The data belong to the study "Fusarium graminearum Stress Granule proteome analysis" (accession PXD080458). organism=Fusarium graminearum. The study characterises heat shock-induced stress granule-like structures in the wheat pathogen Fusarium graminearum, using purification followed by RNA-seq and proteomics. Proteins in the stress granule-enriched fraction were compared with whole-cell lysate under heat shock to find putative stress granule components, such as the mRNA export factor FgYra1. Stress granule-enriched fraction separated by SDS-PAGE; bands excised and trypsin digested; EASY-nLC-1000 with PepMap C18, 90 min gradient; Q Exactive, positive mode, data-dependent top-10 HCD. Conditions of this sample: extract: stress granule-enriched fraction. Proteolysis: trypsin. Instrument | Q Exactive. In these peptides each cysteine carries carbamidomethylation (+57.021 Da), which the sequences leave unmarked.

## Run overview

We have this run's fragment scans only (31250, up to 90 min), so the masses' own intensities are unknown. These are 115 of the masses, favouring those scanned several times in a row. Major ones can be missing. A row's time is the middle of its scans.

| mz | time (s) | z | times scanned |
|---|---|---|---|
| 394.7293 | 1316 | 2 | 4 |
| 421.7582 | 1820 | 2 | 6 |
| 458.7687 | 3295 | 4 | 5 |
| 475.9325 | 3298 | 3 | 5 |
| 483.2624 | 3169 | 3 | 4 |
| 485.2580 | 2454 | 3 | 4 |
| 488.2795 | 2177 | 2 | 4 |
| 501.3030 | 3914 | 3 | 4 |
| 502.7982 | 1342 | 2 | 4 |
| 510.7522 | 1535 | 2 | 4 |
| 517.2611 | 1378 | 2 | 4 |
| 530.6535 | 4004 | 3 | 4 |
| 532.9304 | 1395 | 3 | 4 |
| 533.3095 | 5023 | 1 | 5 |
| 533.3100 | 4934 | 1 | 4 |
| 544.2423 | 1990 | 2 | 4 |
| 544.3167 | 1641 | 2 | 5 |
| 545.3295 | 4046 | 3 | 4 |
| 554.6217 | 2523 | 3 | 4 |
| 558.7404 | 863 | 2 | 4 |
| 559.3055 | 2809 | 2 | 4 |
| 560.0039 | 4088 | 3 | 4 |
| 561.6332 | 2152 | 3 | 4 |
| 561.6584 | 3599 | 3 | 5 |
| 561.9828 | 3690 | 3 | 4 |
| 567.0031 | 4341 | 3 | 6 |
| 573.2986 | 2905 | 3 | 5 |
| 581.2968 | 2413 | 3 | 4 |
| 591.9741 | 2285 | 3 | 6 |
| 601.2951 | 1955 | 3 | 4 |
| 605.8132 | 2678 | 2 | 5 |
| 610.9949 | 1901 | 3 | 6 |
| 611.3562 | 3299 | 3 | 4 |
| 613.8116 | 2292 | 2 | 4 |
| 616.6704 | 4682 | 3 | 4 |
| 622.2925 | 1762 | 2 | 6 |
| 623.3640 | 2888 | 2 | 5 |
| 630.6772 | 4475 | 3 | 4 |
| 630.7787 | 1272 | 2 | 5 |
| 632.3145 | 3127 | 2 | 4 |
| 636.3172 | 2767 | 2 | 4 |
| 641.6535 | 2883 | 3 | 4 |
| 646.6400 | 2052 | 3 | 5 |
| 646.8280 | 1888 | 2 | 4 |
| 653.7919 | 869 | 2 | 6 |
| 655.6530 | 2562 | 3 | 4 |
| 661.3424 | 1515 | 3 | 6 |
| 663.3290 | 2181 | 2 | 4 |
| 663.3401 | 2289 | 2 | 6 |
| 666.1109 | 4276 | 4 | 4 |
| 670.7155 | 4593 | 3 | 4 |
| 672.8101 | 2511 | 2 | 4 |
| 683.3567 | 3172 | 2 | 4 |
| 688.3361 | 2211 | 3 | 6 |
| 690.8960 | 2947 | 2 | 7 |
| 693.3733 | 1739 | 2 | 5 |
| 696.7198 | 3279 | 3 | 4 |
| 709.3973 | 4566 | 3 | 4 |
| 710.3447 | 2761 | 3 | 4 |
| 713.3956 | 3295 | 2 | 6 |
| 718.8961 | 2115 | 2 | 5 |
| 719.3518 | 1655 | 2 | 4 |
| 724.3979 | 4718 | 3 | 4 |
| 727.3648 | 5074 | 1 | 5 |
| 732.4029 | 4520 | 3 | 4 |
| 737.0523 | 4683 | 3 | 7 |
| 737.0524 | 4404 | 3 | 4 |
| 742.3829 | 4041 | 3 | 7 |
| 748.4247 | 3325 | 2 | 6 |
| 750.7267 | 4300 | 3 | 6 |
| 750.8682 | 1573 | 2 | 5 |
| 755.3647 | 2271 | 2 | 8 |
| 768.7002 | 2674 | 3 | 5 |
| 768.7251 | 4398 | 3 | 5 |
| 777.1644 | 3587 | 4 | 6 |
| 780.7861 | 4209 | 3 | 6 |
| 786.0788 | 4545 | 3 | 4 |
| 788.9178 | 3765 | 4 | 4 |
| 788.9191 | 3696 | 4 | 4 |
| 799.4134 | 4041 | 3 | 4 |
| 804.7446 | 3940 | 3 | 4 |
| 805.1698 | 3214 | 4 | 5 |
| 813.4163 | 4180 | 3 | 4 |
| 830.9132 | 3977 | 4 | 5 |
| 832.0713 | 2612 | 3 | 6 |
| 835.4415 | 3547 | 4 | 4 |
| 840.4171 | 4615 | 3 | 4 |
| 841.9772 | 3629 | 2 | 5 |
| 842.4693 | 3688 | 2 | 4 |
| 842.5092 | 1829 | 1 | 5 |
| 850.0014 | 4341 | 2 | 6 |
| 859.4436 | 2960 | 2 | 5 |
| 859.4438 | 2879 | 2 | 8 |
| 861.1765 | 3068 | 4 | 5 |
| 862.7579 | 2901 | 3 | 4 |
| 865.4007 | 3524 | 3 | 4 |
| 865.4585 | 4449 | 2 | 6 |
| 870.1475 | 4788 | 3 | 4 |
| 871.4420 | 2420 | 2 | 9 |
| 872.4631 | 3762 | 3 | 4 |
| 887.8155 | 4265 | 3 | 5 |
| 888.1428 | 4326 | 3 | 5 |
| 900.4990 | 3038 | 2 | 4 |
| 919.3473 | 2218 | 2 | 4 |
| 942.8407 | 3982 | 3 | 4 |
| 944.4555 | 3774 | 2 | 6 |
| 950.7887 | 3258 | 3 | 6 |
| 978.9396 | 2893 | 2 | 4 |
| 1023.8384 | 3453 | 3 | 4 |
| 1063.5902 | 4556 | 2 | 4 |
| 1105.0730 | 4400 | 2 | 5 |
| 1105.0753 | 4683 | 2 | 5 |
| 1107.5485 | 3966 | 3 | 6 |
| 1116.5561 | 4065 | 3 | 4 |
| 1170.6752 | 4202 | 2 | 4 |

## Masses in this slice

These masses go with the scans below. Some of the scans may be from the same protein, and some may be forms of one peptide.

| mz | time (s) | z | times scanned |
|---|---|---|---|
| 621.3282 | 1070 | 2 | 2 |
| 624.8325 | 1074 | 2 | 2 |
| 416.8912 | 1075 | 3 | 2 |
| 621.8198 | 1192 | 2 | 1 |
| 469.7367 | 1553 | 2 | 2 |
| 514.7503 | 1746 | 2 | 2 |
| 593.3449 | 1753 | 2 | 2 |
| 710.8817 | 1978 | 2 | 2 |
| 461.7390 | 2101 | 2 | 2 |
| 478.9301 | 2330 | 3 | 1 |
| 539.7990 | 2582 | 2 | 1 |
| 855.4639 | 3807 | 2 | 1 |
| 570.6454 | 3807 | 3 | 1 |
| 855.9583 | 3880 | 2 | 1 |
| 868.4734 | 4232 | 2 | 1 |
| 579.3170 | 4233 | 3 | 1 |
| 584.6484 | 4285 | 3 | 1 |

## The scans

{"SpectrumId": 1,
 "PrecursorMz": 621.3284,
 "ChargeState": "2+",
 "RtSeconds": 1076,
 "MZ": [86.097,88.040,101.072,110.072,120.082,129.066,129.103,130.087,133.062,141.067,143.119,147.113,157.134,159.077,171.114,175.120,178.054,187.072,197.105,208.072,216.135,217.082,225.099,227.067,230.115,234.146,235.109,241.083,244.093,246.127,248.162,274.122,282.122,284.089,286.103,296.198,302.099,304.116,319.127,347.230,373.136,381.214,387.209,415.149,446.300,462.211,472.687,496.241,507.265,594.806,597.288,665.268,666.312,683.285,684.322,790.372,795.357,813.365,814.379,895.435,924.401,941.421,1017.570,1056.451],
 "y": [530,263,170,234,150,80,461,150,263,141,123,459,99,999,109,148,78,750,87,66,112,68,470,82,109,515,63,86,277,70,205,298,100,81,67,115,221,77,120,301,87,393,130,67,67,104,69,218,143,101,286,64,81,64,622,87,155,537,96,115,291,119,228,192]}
Plausible peptides:
1. SHGNEGTIVVTK, probability 0.99
Explained peaks: Imm-L/I = 86.097, Imm-H = 110.072, y1-H2O = 129.103, y1-NH3 = 130.087, y1 = 147.113, a2 = 197.105, b2 = 225.099, y2 = 248.162, b3 = 282.122, y3 = 347.230, y4 = 446.300, b7-H2O = 665.268, b7 = 683.285, b9 = 895.435, y10 = 1017.570
Probably mixed in: DADQESTDFSK/2 at m/z 621.76, with b2 = 187.072, y2 = 234.146, b3 = 302.099, y3 = 381.214, y4 = 496.241, y5 = 597.288, y6 = 684.322, y7 = 813.365, y8 = 941.421, y9 = 1056.451

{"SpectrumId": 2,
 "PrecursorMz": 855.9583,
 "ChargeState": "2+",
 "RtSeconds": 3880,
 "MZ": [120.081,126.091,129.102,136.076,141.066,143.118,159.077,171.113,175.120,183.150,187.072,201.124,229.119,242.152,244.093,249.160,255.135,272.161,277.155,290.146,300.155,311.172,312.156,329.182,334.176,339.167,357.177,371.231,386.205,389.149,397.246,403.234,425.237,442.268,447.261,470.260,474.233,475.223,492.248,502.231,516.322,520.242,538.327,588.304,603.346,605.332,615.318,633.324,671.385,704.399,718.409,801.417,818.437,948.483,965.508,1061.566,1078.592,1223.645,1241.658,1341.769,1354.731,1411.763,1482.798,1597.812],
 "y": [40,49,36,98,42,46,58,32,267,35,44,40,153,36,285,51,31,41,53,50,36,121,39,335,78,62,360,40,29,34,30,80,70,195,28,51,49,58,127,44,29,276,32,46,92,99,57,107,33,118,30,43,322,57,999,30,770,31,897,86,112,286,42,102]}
Plausible peptides:
1. IN[Deamidated]AGLYIFNTSILDR, probability 0.99
Explained peaks: Imm-F = 120.081, Imm-Y = 136.076, int(GL-CO) = 143.118, int(N[Deamidated]A-CO) = 159.077, int(GL) = 171.113, y1 = 175.120, int(N[Deamidated]A) = 187.072, a2 = 201.124, b2 = 229.119, int(AGL) = 242.152, int(N[Deamidated]AG) = 244.093, int(LY-CO) = 249.160, a3 = 272.161, int(LY) = 277.155, y2 = 290.146, b3 = 300.155, a4 = 329.182, int(GLY) = 334.176, b4-H2O = 339.167, b4 = 357.177, y3-NH3 = 386.205, y3 = 403.234, a5 = 442.268, int(GLYI) = 447.261, b5 = 470.260, y4 = 516.322, y5 = 603.346, a6 = 605.332, b6-H2O = 615.318, b6 = 633.324, y6 = 704.399, y7-NH3 = 801.417, y7 = 818.437, y8-NH3 = 948.483, y8 = 965.508, y9-NH3 = 1061.566, y9 = 1078.592, y10-H2O = 1223.645, y10 = 1241.658, y11 = 1354.731, y12 = 1411.763, y13 = 1482.798, y14 = 1597.812

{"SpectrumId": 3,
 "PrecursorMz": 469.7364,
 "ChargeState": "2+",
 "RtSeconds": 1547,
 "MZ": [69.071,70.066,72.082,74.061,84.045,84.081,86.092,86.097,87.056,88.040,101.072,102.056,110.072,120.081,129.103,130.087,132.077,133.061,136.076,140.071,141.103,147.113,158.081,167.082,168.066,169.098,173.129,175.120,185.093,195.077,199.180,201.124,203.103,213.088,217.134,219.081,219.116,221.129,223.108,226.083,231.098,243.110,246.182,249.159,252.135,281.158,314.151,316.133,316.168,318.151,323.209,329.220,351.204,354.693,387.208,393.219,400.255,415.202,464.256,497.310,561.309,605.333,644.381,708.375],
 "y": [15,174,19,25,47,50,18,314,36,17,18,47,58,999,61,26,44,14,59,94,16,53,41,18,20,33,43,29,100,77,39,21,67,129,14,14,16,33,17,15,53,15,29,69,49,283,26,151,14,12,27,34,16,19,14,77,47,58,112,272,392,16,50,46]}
Plausible peptides:
1. ETFPAM[Oxidation]VK, probability 0.99
Explained peaks: Imm-P = 70.066, Imm-V = 72.082, Imm-T = 74.061, Imm-E-H2O = 84.045, Imm-K-NH3 = 84.081, a1 = 102.056, Imm-F = 120.081, y1-H2O = 129.103, y1-NH3 = 130.087, int(PA-CO) = 141.103, y1 = 147.113, int(PA) = 169.098, a2 = 203.103, b2-H2O = 213.088, int(AM[Oxidation]) = 219.081, b2 = 231.098, y2 = 246.182, y5-CH4SO++ = 249.159, y5++ = 281.158, int(PAM[Oxidation]) = 316.133, int(FPA) = 316.168, int(AM[Oxidation]V) = 318.151, y3-CH4SO = 329.220, y6++ = 354.693, y3 = 393.219, y4-CH4SO = 400.255, int(PAM[Oxidation]V) = 415.202, y4 = 464.256, y5-CH4SO = 497.310, y5 = 561.309, y6-CH4SO = 644.381, y6 = 708.375

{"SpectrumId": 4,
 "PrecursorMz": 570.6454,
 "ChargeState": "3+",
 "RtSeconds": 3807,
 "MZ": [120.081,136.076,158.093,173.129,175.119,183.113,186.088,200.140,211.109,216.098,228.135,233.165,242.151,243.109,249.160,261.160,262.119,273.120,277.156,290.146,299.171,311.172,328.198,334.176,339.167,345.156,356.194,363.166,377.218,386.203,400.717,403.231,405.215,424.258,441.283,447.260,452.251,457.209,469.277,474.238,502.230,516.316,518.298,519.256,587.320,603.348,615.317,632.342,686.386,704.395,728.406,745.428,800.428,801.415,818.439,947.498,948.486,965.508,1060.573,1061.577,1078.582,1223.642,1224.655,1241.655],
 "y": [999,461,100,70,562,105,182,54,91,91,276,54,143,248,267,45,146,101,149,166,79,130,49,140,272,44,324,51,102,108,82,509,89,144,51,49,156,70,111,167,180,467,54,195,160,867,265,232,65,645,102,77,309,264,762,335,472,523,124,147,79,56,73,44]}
Relative to scan 2, the neutral mass is about 0.99 Da lighter. Shared peaks include that scan's y3, y4, y5, y6, y7, y8, y9 and y10. Moved by the same mass: scan 2's b2 to 228.135, b3 to 299.171, b4 to 356.194, b5 to 469.277, b6 to 632.342.
Plausible peptides:
1. INAGLYIFNTSILDR, probability 0.98
Explained peaks: Imm-F = 120.081, Imm-Y = 136.076, y1-NH3 = 158.093, y1 = 175.119, int(NA) = 186.088, a2 = 200.140, b2-NH3 = 211.109, int(NT) = 216.098, b2 = 228.135, int(IF-CO) = 233.165, int(AGL) = 242.151, int(NAG) = 243.109, int(LY-CO) = 249.160, int(IF) = 261.160, int(FN) = 262.119, y2-NH3 = 273.120, int(LY) = 277.156, y2 = 290.146, b3 = 299.171, a4 = 328.198, int(GLY) = 334.176, b4-NH3 = 339.167, int(FNT-H2O) = 345.156, b4 = 356.194, int(FNT) = 363.166, y3-NH3 = 386.203, y7-H2O++ = 400.717, y3 = 403.231, int(AGLY) = 405.215, a5 = 441.283, int(GLYI) = 447.260, b5-NH3 = 452.251, b5 = 469.277, y4 = 516.316, y5 = 603.348, b6-NH3 = 615.317, b6 = 632.342, y6-H2O = 686.386, y6 = 704.395, b7-NH3 = 728.406, b7 = 745.428, y7-H2O = 800.428, y7-NH3 = 801.415, y7 = 818.439, y8-H2O = 947.498, y8-NH3 = 948.486, y8 = 965.508, y9-H2O = 1060.573, y9-H2O isotope = 1061.577, y9 = 1078.582, y10-H2O = 1223.642, y10-H2O isotope = 1224.655, y10 = 1241.655

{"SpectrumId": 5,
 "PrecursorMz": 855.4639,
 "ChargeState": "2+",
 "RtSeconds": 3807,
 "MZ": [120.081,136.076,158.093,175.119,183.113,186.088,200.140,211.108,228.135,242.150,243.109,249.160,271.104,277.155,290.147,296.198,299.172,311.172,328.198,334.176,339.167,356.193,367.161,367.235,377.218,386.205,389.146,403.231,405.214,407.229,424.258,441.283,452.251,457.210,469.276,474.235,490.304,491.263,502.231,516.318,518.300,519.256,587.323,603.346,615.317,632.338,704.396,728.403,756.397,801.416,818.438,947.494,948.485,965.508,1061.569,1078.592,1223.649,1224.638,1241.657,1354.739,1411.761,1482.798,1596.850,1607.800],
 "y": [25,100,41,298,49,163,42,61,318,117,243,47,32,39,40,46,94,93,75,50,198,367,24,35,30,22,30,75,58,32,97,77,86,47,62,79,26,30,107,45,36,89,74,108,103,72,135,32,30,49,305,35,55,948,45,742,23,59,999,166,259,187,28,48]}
Same neutral mass as scan 4, in a different charge state and at about the same time. The peaks in common include that scan's y3, y4, y5, y6, y7, y8, y9 and y10.
Plausible peptides:
1. INAGLYIFNTSILDR, probability 0.99
Explained peaks: Imm-F = 120.081, Imm-Y = 136.076, y1-NH3 = 158.093, y1 = 175.119, int(NA) = 186.088, a2 = 200.140, b2-NH3 = 211.108, b2 = 228.135, int(AGL) = 242.150, int(NAG) = 243.109, int(LY-CO) = 249.160, int(LY) = 277.155, y2 = 290.147, b3 = 299.172, a4 = 328.198, int(GLY) = 334.176, b4-NH3 = 339.167, b4 = 356.193, y3-NH3 = 386.205, y3 = 403.231, int(AGLY) = 405.214, a5 = 441.283, b5-NH3 = 452.251, b5 = 469.276, y4 = 516.318, y5 = 603.346, b6-NH3 = 615.317, b6 = 632.338, y6 = 704.396, b7-NH3 = 728.403, y7-NH3 = 801.416, y7 = 818.438, y8-H2O = 947.494, y8-NH3 = 948.485, y8 = 965.508, y9-NH3 = 1061.569, y9 = 1078.592, y10-H2O = 1223.649, y10-NH3 = 1224.638, y10 = 1241.657, y11 = 1354.739, y12 = 1411.761, y13 = 1482.798, y14 = 1596.850

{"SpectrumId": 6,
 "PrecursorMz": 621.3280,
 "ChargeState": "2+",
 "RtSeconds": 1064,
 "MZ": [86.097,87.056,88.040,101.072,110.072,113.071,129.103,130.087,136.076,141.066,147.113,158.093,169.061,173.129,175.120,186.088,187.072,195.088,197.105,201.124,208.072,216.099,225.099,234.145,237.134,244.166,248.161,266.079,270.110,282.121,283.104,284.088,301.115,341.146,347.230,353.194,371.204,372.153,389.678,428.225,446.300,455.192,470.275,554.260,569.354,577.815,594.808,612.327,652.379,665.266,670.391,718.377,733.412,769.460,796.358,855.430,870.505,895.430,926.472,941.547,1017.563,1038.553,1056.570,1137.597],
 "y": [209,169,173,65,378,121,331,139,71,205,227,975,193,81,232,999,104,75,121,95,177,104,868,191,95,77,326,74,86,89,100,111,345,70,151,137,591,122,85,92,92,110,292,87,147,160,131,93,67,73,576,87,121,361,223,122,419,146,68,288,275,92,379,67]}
Same precursor as scan 1 and at about the same time. Recurring here: scan 1's b2, b3, b9, y1, y2, y3, y4 and y10.
Plausible peptides:
1. SHGNEGTIVVTK, probability 0.98
Explained peaks: Imm-L/I = 86.097, Imm-N = 87.056, Imm-H = 110.072, y1-H2O = 129.103, y1-NH3 = 130.087, y1 = 147.113, a2 = 197.105, b2 = 225.099, y2 = 248.161, b3 = 282.121, b6-NH3++ = 283.104, y3 = 347.230, b8-H2O++ = 389.678, y4 = 446.300, y11++ = 577.815, parent-H2O++ = 612.327, b7-H2O = 665.266, b8 = 796.358, b9 = 895.430, y10 = 1017.563, y11-NH3 = 1137.597
Probably mixed in: NADATVTVVHSK/2 at m/z 621.33, with b2 = 186.088, y2 = 234.145, b3 = 301.115, y3 = 371.204, b4 = 372.153, y4 = 470.275, y6 = 670.391, y7 = 769.460, y8 = 870.505, y9 = 941.547, y10 = 1056.570

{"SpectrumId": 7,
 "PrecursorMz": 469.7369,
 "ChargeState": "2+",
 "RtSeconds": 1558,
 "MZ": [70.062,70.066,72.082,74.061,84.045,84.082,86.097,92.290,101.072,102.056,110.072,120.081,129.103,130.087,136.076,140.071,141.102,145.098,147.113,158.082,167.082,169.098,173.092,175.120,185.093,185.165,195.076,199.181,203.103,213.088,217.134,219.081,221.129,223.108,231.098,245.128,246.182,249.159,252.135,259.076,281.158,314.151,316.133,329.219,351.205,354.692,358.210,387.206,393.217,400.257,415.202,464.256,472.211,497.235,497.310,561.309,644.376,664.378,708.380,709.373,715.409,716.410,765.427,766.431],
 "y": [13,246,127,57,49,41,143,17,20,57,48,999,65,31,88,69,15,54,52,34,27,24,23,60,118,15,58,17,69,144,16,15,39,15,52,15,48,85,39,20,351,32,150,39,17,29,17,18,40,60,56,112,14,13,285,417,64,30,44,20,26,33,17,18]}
Same precursor as scan 3 and at about the same time. Recurring here: scan 3's y1, y2, y3, y4, y5, y5++, y6 and y6++.
Plausible peptides:
1. ETFPAM[Oxidation]VK, probability 0.99
Explained peaks: Imm-P = 70.066, Imm-V = 72.082, Imm-T = 74.061, Imm-E-H2O = 84.045, Imm-K-NH3 = 84.082, a1 = 102.056, Imm-F = 120.081, y1-H2O = 129.103, y1-NH3 = 130.087, int(PA-CO) = 141.102, y1 = 147.113, int(PA) = 169.098, a2 = 203.103, b2-H2O = 213.088, int(FP-CO) = 217.134, int(AM[Oxidation]) = 219.081, b2 = 231.098, int(FP) = 245.128, y2 = 246.182, y5-CH4SO++ = 249.159, y5++ = 281.158, int(PAM[Oxidation]) = 316.133, y3-CH4SO = 329.219, y6++ = 354.692, y3 = 393.217, y4-CH4SO = 400.257, int(PAM[Oxidation]V) = 415.202, y4 = 464.256, y5-CH4SO = 497.310, y5 = 561.309, y6-CH4SO = 644.376, y6 = 708.380

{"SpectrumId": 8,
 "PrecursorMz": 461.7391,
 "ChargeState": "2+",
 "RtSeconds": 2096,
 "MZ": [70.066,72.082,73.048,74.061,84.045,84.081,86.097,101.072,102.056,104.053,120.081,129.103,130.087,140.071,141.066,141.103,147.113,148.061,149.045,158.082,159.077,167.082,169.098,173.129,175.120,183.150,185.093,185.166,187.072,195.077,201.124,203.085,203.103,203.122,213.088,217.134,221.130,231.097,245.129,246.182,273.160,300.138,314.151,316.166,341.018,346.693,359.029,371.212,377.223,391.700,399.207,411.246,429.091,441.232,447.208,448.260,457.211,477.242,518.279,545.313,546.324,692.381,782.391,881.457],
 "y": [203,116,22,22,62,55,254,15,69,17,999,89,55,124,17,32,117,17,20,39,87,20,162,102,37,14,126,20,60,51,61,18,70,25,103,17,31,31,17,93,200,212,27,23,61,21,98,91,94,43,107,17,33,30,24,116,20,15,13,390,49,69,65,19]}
Relative to scan 3, the neutral mass is about 15.99 Da lighter. Shared peaks include scan 3's b2, y1 and y2. Moved by the same mass, divided by the ion's charge: scan 3's y3 to 377.223, y4 to 448.260, y5 to 545.313, y5++ to 273.160, y6 to 692.381.
Plausible peptides:
1. ETFPAMVK, probability 0.99
Explained peaks: Imm-P = 70.066, Imm-V = 72.082, Imm-T = 74.061, Imm-E-H2O = 84.045, Imm-K-NH3 = 84.081, a1 = 102.056, Imm-M = 104.053, Imm-F = 120.081, y1-H2O = 129.103, y1-NH3 = 130.087, int(PA-CO) = 141.103, y1 = 147.113, int(PA) = 169.098, int(AM) = 203.085, a2 = 203.103, b2-H2O = 213.088, int(FP-CO) = 217.134, b2 = 231.097, int(FP) = 245.129, y2 = 246.182, y5++ = 273.160, int(PAM) = 300.138, int(FPA) = 316.166, y6++ = 346.693, y3 = 377.223, int(PAMV) = 399.207, int(FPAM) = 447.208, y4 = 448.260, b4-H2O = 457.211, y5 = 545.313, y6 = 692.381

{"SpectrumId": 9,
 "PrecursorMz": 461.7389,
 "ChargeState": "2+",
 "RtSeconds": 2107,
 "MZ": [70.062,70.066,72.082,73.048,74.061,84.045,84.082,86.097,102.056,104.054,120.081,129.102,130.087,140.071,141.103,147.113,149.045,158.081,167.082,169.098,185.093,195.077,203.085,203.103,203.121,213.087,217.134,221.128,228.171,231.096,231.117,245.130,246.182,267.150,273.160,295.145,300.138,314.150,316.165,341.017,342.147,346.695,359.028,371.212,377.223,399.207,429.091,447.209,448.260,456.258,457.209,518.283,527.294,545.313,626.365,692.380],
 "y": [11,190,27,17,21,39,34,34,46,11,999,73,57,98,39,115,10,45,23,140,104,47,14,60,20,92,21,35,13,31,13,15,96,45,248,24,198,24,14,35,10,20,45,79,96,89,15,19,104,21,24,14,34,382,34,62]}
The same precursor as scan 8 and at about the same time. The peaks in common include scan 8's y1, y2, y3, y4, y5, y5++, y6 and y6++.
Plausible peptides:
1. ETFPAMVK, probability 0.99
Explained peaks: Imm-P = 70.066, Imm-V = 72.082, Imm-T = 74.061, Imm-E-H2O = 84.045, Imm-K-NH3 = 84.082, a1 = 102.056, Imm-M = 104.054, Imm-F = 120.081, y1-H2O = 129.102, y1-NH3 = 130.087, int(PA-CO) = 141.103, y1 = 147.113, int(PA) = 169.098, int(AM) = 203.085, a2 = 203.103, int(MV-CO) = 203.121, b2-H2O = 213.087, int(FP-CO) = 217.134, y2-H2O = 228.171, b2 = 231.096, int(MV) = 231.117, int(FP) = 245.130, y2 = 246.182, y5++ = 273.160, int(PAM) = 300.138, int(FPA) = 316.165, y6++ = 346.695, y3 = 377.223, int(PAMV) = 399.207, int(FPAM) = 447.209, y4 = 448.260, b4-H2O = 457.209, y5 = 545.313, y6 = 692.380

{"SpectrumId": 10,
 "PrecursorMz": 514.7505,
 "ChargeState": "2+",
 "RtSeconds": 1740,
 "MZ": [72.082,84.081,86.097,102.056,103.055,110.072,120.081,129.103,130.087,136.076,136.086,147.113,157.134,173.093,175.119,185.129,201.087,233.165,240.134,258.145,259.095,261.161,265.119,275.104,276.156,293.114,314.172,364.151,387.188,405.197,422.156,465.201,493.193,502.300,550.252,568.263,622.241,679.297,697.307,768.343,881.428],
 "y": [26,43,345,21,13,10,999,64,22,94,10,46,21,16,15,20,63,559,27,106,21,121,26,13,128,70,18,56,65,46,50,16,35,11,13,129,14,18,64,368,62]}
Plausible peptides:
1. FLAEYEEK, probability 0.99
Explained peaks: Imm-K-NH3 = 84.081, Imm-L/I = 86.097, Imm-E = 102.056, Imm-F = 120.081, y1-H2O = 129.103, y1-NH3 = 130.087, Imm-Y = 136.076, y1 = 147.113, int(LA-CO) = 157.134, int(AE-CO) = 173.093, int(LA) = 185.129, int(AE) = 201.087, a2 = 233.165, y2-H2O = 258.145, int(EE) = 259.095, b2 = 261.161, int(EY-CO) = 265.119, int(EY-H2O) = 275.104, y2 = 276.156, int(EY) = 293.114, int(LAE) = 314.172, int(AEY) = 364.151, y3-H2O = 387.188, y3 = 405.197, int(EYE) = 422.156, int(AEYE) = 493.193, y4-H2O = 550.252, y4 = 568.263, y5-H2O = 679.297, y5 = 697.307, y6 = 768.343, y7 = 881.428

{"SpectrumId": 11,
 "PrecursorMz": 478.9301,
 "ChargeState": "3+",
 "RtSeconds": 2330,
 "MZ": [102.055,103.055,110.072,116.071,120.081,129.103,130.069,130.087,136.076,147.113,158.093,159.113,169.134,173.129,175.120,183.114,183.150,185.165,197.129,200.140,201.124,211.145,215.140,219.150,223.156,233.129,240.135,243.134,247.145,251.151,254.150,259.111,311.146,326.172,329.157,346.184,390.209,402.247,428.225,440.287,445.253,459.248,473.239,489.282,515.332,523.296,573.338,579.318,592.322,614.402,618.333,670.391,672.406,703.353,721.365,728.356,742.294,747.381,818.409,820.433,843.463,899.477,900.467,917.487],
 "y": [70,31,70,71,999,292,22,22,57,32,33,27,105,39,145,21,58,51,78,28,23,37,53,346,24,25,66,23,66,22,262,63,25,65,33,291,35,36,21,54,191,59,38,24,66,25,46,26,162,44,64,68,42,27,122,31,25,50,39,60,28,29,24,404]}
Plausible peptides:
1. FVE[Methyl]KPVEFVGNR, probability 0.90
Explained peaks: Imm-E = 102.055, Imm-F = 120.081, y1-NH3 = 158.093, int(PV-CO) = 169.134, y1 = 175.120, int(PV) = 197.129, int(VE[Methyl]-CO) = 215.140, a2 = 219.150, int(VE[Methyl]) = 243.134, b2 = 247.145, int(PVE) = 326.172, y3-NH3 = 329.157, y3 = 346.184, y4-NH3 = 428.225, y4 = 445.253, y8++ = 459.248, int(PVEF) = 473.239, y9++ = 523.296, y5 = 592.322, y6-H2O = 703.353, y6 = 721.365, y7 = 820.433, b7 = 843.463, y8-H2O = 899.477, y8-NH3 = 900.467, y8 = 917.487

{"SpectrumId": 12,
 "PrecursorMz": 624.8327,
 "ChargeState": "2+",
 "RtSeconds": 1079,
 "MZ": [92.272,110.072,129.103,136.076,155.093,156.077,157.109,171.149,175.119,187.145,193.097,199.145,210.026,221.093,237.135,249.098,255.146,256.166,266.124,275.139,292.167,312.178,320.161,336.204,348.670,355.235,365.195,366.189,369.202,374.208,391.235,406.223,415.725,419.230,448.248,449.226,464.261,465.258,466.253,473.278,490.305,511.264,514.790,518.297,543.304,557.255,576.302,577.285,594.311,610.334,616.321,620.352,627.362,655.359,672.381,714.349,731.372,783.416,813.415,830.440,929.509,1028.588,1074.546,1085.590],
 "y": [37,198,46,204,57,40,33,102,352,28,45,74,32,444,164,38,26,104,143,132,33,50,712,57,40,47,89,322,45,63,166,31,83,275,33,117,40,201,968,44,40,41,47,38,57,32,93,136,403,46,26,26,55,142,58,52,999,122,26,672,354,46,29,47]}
Plausible peptides:
1. YGVVVHQPGHR, probability 0.99
Explained peaks: Imm-H = 110.072, Imm-Y = 136.076, y1-H2O = 157.109, int(VV-CO) = 171.149, y1 = 175.119, a2 = 193.097, int(VV) = 199.145, b2 = 221.093, int(VH) = 237.135, int(GVV) = 256.166, int(HQ) = 266.124, a3 = 292.167, y2 = 312.178, b3 = 320.161, int(VVH) = 336.204, int(GVVV) = 355.235, int(VHQ) = 365.195, y6++ = 366.189, y3 = 369.202, a4 = 391.235, y7++ = 415.725, b4 = 419.230, y4-NH3 = 449.226, int(VVHQ) = 464.261, y8++ = 465.258, y4 = 466.253, a5 = 490.305, y9++ = 514.790, b5 = 518.297, y10++ = 543.304, y5-NH3 = 577.285, y5 = 594.311, parent-NH3++ = 616.321, a6 = 627.362, b6 = 655.359, y6-NH3 = 714.349, y6 = 731.372, b7 = 783.416, y7-NH3 = 813.415, y7 = 830.440, y8 = 929.509, b10 = 1074.546, y10 = 1085.590

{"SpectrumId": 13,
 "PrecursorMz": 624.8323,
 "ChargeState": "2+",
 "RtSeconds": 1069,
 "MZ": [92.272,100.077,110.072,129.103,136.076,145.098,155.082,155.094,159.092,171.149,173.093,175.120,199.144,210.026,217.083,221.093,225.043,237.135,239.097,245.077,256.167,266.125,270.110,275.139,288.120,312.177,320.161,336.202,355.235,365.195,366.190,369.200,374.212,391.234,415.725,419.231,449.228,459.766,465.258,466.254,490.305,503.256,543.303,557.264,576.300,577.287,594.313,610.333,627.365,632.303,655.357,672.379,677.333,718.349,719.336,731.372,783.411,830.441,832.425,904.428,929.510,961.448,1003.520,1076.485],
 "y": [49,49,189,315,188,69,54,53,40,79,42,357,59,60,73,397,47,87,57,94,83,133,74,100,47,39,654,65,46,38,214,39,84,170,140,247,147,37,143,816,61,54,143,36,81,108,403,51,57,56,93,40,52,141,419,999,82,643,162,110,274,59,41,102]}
Same precursor as scan 12 and at about the same time. Recurring here: scan 12's y5, y6, y6++, y7, y7++, y8, y8++ and y10++.
Plausible peptides:
1. YGVVVHQPGHR, probability 0.99
Explained peaks: Imm-H = 110.072, Imm-Y = 136.076, int(PG) = 155.082, int(VV-CO) = 171.149, y1 = 175.120, int(VV) = 199.144, b2 = 221.093, int(VH) = 237.135, int(GVV) = 256.167, int(HQ) = 266.125, y2 = 312.177, b3 = 320.161, int(VVH) = 336.202, int(GVVV) = 355.235, int(VHQ) = 365.195, y6++ = 366.190, y3 = 369.200, a4 = 391.234, y7++ = 415.725, b4 = 419.231, y4-NH3 = 449.228, y8++ = 465.258, y4 = 466.254, y10++ = 543.303, y5-NH3 = 577.287, y5 = 594.313, a6 = 627.365, b6 = 655.357, y6 = 731.372, b7 = 783.411, y7 = 830.441, y8 = 929.510
Probably mixed in: ATDELSEEQAR/2 at m/z 624.79, with b2 = 173.093, b3 = 288.120, y4 = 503.256, y5 = 632.303, y6 = 719.336, y9 = 1076.485

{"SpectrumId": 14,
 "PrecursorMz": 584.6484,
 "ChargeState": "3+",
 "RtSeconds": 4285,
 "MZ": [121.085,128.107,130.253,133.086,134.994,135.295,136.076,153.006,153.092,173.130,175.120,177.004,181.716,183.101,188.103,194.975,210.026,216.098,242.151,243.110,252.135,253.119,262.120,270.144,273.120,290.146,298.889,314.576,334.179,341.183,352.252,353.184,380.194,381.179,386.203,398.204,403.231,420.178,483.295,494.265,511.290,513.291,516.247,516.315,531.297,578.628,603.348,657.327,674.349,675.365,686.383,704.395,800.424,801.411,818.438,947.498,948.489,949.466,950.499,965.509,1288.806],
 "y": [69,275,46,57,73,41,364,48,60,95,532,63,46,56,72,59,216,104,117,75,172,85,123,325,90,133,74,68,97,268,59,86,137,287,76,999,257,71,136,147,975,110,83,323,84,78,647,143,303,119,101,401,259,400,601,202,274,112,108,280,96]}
Compared with scan 4, the neutral mass is about 42.01 Da heavier. Recurring here: scan 4's y1, y2, y3, y4, y5, y6, y7 and y8. Shifted by that mass: that scan's b2 to 270.144, b3 to 341.183, b4 to 398.204, b5 to 511.290, b6 to 674.349.
Plausible peptides:
1. [Acetyl]-INAGLYIFNTSILDR, probability 0.90
Explained peaks: a1 = 128.107, Imm-Y = 136.076, y1 = 175.120, int(NT-CO) = 188.103, int(NT) = 216.098, a2 = 242.151, int(NAG) = 243.110, b2-H2O = 252.135, b2-NH3 = 253.119, int(FN) = 262.120, b2 = 270.144, y2-NH3 = 273.120, y2 = 290.146, int(GLY) = 334.179, b3 = 341.183, b4-H2O = 380.194, b4-NH3 = 381.179, y3-NH3 = 386.203, b4 = 398.204, y3 = 403.231, a5 = 483.295, b5-NH3 = 494.265, b5 = 511.290, y4 = 516.315, y5 = 603.348, b6-NH3 = 657.327, b6 = 674.349, y6-H2O = 686.383, y6 = 704.395, y7-H2O = 800.424, y7-NH3 = 801.411, y7 = 818.438, y8-H2O = 947.498, y8-NH3 = 948.489, y8 = 965.509

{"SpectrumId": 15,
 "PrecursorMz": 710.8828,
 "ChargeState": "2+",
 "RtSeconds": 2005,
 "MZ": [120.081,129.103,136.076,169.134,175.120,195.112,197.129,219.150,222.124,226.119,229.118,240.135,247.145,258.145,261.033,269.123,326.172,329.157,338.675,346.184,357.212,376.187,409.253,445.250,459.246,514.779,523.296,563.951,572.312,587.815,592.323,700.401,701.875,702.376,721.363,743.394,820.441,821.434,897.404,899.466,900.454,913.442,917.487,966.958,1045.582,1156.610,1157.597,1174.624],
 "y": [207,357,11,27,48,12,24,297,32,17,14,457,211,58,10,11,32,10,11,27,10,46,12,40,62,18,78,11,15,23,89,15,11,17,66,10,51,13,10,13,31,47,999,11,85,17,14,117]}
Relative to scan 11, the neutral mass is about 14.02 Da lighter. Shared peaks include that scan's y3, y4, y5, y6, y7, y8, y8++ and y9++.
Plausible peptides:
1. FVEKPVEFVGNR, probability 0.99
Explained peaks: Imm-F = 120.081, int(PV-CO) = 169.134, y1 = 175.120, int(PV) = 197.129, a2 = 219.150, int(VE) = 229.118, int(EK-H2O) = 240.135, b2 = 247.145, int(EK) = 258.145, int(PVE) = 326.172, y3-NH3 = 329.157, y3 = 346.184, int(VEK) = 357.212, b3 = 376.187, y4 = 445.250, y8++ = 459.246, y9-NH3++ = 514.779, y9++ = 523.296, int(PVEFV) = 572.312, y10++ = 587.815, y5 = 592.323, b6 = 700.401, parent-H2O++ = 701.875, parent-NH3++ = 702.376, y6 = 721.363, y7 = 820.441, y8-NH3 = 900.454, y8 = 917.487, y9 = 1045.582, y10-H2O = 1156.610, y10-NH3 = 1157.597, y10 = 1174.624

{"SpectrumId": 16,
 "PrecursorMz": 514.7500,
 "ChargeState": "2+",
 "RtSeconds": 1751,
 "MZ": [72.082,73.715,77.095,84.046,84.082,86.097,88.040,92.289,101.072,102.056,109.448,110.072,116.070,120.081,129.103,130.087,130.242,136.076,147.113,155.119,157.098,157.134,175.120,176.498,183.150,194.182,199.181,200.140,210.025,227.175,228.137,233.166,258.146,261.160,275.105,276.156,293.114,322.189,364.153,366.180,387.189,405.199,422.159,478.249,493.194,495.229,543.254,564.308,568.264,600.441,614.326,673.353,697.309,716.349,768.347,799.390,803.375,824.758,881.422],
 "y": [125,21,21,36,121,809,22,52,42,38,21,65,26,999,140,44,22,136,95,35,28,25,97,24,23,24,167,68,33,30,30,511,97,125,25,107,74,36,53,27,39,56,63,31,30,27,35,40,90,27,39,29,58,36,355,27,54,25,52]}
Same precursor as scan 10 and at about the same time. The peaks in common include scan 10's b2, y1, y2, y3, y4, y5, y6 and y7.
Plausible peptides:
1. FLAEYEEK, probability 0.99
Explained peaks: Imm-E-H2O = 84.046, Imm-K-NH3 = 84.082, Imm-L/I = 86.097, Imm-E = 102.056, Imm-F = 120.081, y1-H2O = 129.103, y1-NH3 = 130.087, Imm-Y = 136.076, y1 = 147.113, a2 = 233.166, y2-H2O = 258.146, b2 = 261.160, int(EY-H2O) = 275.105, y2 = 276.156, int(EY) = 293.114, int(AEY) = 364.153, y3-H2O = 387.189, y3 = 405.199, int(EYE) = 422.159, int(AEYE) = 493.194, y4 = 568.264, y5 = 697.309, y6 = 768.347, y7 = 881.422

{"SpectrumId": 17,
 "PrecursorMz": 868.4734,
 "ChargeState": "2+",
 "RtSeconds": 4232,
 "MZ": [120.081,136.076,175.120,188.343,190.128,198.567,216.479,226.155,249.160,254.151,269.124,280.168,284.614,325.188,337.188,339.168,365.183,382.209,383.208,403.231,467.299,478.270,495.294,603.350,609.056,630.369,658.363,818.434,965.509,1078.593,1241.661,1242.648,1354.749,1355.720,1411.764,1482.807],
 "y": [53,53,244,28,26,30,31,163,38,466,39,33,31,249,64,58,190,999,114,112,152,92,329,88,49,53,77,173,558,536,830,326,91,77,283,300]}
Relative to scan 4, this peptide measures about 26.02 Da heavier. Shared peaks include scan 4's y1, y3, y5, y7, y8, y9 and y10. Moved by the same mass: that scan's b2 to 254.151, b3 to 325.188, b4 to 382.209, b5 to 495.294, b6 to 658.363.
Plausible peptides:
1. [Delta:H(2)C(2)]-INAGLYIFNTSILDR, probability 0.80
Explained peaks: Imm-F = 120.081, Imm-Y = 136.076, y1 = 175.120, a2 = 226.155, b2 = 254.151, b3 = 325.188, b4-NH3 = 365.183, b4 = 382.209, y3 = 403.231, a5 = 467.299, b5-NH3 = 478.270, b5 = 495.294, y5 = 603.350, b6 = 658.363, y7 = 818.434, y8 = 965.509, y9 = 1078.593, y10 = 1241.661, y11 = 1354.749, y12 = 1411.764, y13 = 1482.807

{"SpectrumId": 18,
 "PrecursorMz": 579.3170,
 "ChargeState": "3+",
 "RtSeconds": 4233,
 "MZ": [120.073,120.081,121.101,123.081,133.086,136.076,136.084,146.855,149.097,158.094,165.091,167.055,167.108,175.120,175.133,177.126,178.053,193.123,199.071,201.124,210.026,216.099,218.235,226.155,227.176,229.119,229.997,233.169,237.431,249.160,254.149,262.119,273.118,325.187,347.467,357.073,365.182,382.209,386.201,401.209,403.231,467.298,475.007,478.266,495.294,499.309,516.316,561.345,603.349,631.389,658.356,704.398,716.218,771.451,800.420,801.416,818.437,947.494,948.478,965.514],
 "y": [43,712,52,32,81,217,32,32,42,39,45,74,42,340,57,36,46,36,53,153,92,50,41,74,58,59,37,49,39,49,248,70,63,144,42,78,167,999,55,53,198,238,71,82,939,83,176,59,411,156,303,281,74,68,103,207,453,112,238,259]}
Relative to scan 4, this peptide measures about 26.01 Da heavier. Recurring here: that scan's y1, y3, y4, y5, y6, y7 and y8. Shifted by that mass: that scan's b2 to 254.149, b3 to 325.187, b4 to 382.209, b5 to 495.294, b6 to 658.356.
Plausible peptides:
1. [Delta:H(2)C(2)]-INAGLYIFNTSILDR, probability 0.90
Explained peaks: Imm-F = 120.081, Imm-Y = 136.076, y1-NH3 = 158.094, y1 = 175.120, int(SI) = 201.124, int(NT) = 216.099, a2 = 226.155, int(IL) = 227.176, int(LD) = 229.119, b2 = 254.149, int(FN) = 262.119, y2-NH3 = 273.118, b3 = 325.187, b4-NH3 = 365.182, b4 = 382.209, y3-NH3 = 386.201, y7-NH3++ = 401.209, y3 = 403.231, a5 = 467.298, b5-NH3 = 478.266, b5 = 495.294, y4 = 516.316, y5 = 603.349, b6 = 658.356, y6 = 704.398, b7 = 771.451, y7-H2O = 800.420, y7-NH3 = 801.416, y7 = 818.437, y8-H2O = 947.494, y8-NH3 = 948.478, y8 = 965.514

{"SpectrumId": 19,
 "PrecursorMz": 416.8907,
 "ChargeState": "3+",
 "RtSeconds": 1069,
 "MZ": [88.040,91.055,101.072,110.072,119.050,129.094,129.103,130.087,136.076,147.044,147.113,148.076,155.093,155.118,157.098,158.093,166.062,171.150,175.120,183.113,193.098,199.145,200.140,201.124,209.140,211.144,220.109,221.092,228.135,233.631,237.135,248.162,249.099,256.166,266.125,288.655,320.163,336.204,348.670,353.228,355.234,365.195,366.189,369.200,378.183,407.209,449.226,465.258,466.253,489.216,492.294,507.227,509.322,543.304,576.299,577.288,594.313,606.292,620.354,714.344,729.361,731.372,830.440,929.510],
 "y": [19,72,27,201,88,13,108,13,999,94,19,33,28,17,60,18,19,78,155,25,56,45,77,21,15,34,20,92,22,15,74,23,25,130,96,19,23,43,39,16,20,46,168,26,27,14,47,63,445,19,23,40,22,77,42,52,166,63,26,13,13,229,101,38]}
The same neutral mass as scan 13, at another charge and at about the same time. The peaks in common include scan 13's y4, y5, y6, y6++, y7, y8, y8++ and y10++.
Plausible peptides:
1. YGVVVHQPGHR, probability 0.99
Explained peaks: Imm-Q = 101.072, Imm-H = 110.072, int(GV-CO) = 129.103, Imm-Y = 136.076, int(GV) = 157.098, y1-NH3 = 158.093, int(VV-CO) = 171.150, y1 = 175.120, a2 = 193.098, int(VV) = 199.145, int(VH-CO) = 209.140, b2 = 221.092, y4++ = 233.631, int(VH) = 237.135, int(GVV) = 256.166, int(HQ) = 266.125, b3 = 320.163, int(VVH) = 336.204, int(GVVV) = 355.234, int(VHQ) = 365.195, y6++ = 366.189, y3 = 369.200, y7-NH3++ = 407.209, y4-NH3 = 449.226, y8++ = 465.258, y4 = 466.253, y10++ = 543.304, y5-NH3 = 577.288, y5 = 594.313, y6-NH3 = 714.344, y6 = 731.372, y7 = 830.440, y8 = 929.510

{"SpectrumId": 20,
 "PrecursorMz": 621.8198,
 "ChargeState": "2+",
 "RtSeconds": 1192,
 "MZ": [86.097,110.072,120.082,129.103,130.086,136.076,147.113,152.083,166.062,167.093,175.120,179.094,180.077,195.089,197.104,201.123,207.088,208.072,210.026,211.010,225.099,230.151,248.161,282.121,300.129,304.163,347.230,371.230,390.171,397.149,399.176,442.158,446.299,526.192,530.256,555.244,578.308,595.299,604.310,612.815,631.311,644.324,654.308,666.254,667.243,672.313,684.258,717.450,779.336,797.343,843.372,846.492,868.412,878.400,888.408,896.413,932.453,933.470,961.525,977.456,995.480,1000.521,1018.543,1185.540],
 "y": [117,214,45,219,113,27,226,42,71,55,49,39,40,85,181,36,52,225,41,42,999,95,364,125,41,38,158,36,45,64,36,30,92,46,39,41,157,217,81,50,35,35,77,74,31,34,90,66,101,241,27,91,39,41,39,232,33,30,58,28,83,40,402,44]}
Relative to scan 1, this peptide measures about 0.98 Da heavier. Recurring here: scan 1's b2, b3, y1, y2, y3 and y4. Shifted by that mass: scan 1's b7 to 684.258, b9 to 896.413, y10 to 1018.543.
Plausible peptides:
1. SHGN[Deamidated]EGTIVVTK, probability 0.99
Explained peaks: Imm-L/I = 86.097, Imm-H = 110.072, y1-H2O = 129.103, y1-NH3 = 130.086, y1 = 147.113, int(HG-CO) = 167.093, int(HG) = 195.089, a2 = 197.104, int(VT) = 201.123, b2-H2O = 207.088, b2 = 225.099, y2-H2O = 230.151, y2 = 248.161, b3 = 282.121, y3 = 347.230, int(GTIV) = 371.230, b8-H2O++ = 390.171, b4 = 397.149, b8++ = 399.176, y4 = 446.299, b5 = 526.192, y11++ = 578.308, parent-H2O++ = 612.815, b7-H2O = 666.254, b7 = 684.258, y7 = 717.450, b8-H2O = 779.336, b8 = 797.343, y8 = 846.492, b9-H2O = 878.400, b9 = 896.413, y9 = 961.525, b10 = 995.480, y10 = 1018.543

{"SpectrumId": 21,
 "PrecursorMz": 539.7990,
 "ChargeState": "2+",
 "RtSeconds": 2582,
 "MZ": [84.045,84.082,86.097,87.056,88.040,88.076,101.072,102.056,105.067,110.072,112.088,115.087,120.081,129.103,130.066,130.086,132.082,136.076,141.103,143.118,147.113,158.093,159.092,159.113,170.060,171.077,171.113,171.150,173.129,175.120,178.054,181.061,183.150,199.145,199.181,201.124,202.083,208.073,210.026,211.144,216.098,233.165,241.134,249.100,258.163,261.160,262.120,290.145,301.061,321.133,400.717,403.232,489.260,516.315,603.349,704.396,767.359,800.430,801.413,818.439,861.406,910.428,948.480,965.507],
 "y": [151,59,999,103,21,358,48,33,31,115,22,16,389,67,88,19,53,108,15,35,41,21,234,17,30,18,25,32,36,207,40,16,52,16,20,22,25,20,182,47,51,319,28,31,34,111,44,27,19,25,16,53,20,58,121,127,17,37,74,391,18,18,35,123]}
Compared with scan 5, the neutral mass is about 631.33 Da lighter. Recurring here: scan 5's y1, y2, y3, y4, y5, y6, y7 and y8.
Plausible peptides:
1. IFNTSILDR, probability 0.99
Explained peaks: Imm-L/I = 86.097, Imm-N = 87.056, Imm-D = 88.040, Imm-R-NH3 = 112.088, Imm-F = 120.081, y1-NH3 = 158.093, int(SI-CO) = 173.129, y1 = 175.120, int(SI) = 201.124, int(NT) = 216.098, a2 = 233.165, b2 = 261.160, int(FN) = 262.120, y2 = 290.145, y7-H2O++ = 400.717, y3 = 403.232, y4 = 516.315, y5 = 603.349, y6 = 704.396, y7-H2O = 800.430, y7-NH3 = 801.413, y7 = 818.439, y8-NH3 = 948.480, y8 = 965.507

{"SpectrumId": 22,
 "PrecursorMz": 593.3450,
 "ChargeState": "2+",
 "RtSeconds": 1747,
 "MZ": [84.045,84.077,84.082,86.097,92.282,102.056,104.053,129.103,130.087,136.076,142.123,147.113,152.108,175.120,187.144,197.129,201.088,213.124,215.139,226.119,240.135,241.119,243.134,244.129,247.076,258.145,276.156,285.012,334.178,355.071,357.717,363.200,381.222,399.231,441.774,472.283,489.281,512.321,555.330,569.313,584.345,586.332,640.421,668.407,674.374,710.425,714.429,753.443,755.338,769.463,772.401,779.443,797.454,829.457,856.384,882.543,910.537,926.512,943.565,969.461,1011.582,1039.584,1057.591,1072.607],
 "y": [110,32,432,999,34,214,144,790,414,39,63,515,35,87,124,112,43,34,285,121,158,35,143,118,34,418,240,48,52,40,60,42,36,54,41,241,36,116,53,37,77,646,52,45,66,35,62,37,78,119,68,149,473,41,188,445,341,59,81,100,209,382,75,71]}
Plausible peptides:
1. IELRPTSIEK, probability 0.99
Explained peaks: Imm-E-H2O = 84.045, Imm-K-NH3 = 84.082, Imm-L/I = 86.097, Imm-E = 102.056, y1-H2O = 129.103, y1-NH3 = 130.087, y1 = 147.113, a2 = 215.139, b2 = 243.134, y2-H2O = 258.145, y2 = 276.156, b7++ = 399.231, y8++ = 472.283, b4 = 512.321, parent-H2O++ = 584.345, y6 = 674.374, b6 = 710.425, a7 = 769.463, b7-H2O = 779.443, b7 = 797.454, a8 = 882.543, b8 = 910.537, y8 = 943.565, a9 = 1011.582, b9 = 1039.584, y9 = 1072.607

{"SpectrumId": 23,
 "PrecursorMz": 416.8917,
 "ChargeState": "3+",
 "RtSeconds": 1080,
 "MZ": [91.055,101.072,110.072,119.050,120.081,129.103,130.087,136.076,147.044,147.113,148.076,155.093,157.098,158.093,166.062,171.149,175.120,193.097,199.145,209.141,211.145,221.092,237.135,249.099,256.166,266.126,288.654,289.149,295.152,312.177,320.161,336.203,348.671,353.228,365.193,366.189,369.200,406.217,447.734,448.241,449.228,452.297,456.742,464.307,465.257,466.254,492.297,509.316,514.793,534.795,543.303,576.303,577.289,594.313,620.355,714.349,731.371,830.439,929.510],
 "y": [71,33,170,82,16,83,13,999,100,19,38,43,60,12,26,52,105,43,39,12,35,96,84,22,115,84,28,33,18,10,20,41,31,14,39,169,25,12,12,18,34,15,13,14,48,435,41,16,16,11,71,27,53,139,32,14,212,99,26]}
The same neutral mass as scan 12, at another charge and at about the same time. The peaks in common include that scan's y5, y6, y6++, y7, y8, y8++, y9++ and y10++.
Plausible peptides:
1. YGVVVHQPGHR, probability 0.99
Explained peaks: Imm-Q = 101.072, Imm-H = 110.072, int(GV-CO) = 129.103, Imm-Y = 136.076, int(GV) = 157.098, y1-NH3 = 158.093, int(VV-CO) = 171.149, y1 = 175.120, a2 = 193.097, int(VV) = 199.145, int(VH-CO) = 209.141, b2 = 221.092, int(VH) = 237.135, int(GVV) = 256.166, int(HQ) = 266.126, y5-NH3++ = 289.149, y2-NH3 = 295.152, y2 = 312.177, b3 = 320.161, int(VVH) = 336.203, int(VHQ) = 365.193, y6++ = 366.189, y3 = 369.200, y4-H2O = 448.241, y4-NH3 = 449.228, y8-NH3++ = 456.742, y8++ = 465.257, y4 = 466.254, y9++ = 514.793, y10-NH3++ = 534.795, y10++ = 543.303, y5-NH3 = 577.289, y5 = 594.313, y6-NH3 = 714.349, y6 = 731.371, y7 = 830.439, y8 = 929.510

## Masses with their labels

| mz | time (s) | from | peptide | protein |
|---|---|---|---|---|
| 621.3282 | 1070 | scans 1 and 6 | SHGNEGTIVVTK | MPG1 |
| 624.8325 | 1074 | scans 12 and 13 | YGVVVHQPGHR | MPG1 |
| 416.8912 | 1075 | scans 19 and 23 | YGVVVHQPGHR | MPG1 |
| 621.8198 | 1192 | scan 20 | SHGN[Deamidated]EGTIVVTK | MPG1 |
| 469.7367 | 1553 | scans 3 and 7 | ETFPAM[Oxidation]VK | MPG1 |
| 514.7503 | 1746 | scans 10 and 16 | FLAEYEEK | MPG1 |
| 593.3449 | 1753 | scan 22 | IELRPTSIEK | MPG1 |
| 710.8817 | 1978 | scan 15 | FVEKPVEFVGNR | MPG1 |
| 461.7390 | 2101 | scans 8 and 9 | ETFPAMVK | MPG1 |
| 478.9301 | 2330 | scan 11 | FVE[Methyl]KPVEFVGNR | MPG1 |
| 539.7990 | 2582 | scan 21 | IFNTSILDR | MPG1 |
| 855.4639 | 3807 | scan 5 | INAGLYIFNTSILDR | MPG1 |
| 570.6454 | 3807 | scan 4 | INAGLYIFNTSILDR | MPG1 |
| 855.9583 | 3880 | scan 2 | IN[Deamidated]AGLYIFNTSILDR | MPG1 |
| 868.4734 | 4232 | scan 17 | [Delta:H(2)C(2)]-INAGLYIFNTSILDR (uncertain) | MPG1, if the peptide is right |
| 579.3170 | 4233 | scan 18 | [Delta:H(2)C(2)]-INAGLYIFNTSILDR | MPG1 |
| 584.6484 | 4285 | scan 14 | [Acetyl]-INAGLYIFNTSILDR | MPG1 |

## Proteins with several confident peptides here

- Scans 1, 2, 3, 4, 5, 6, 7, 8, 9, 10, 11, 12, 13, 14, 15, 16, 18, 19, 20, 21, 22 and 23: 8 peptides of Mannose-1-phosphate guanyltransferase (MPG1, Q4I1Y5, Gibberella zeae). These scans cover residues 63-70, 126-137, 144-154 and 160-204 of its 364 residues. Scan 17 may belong here too.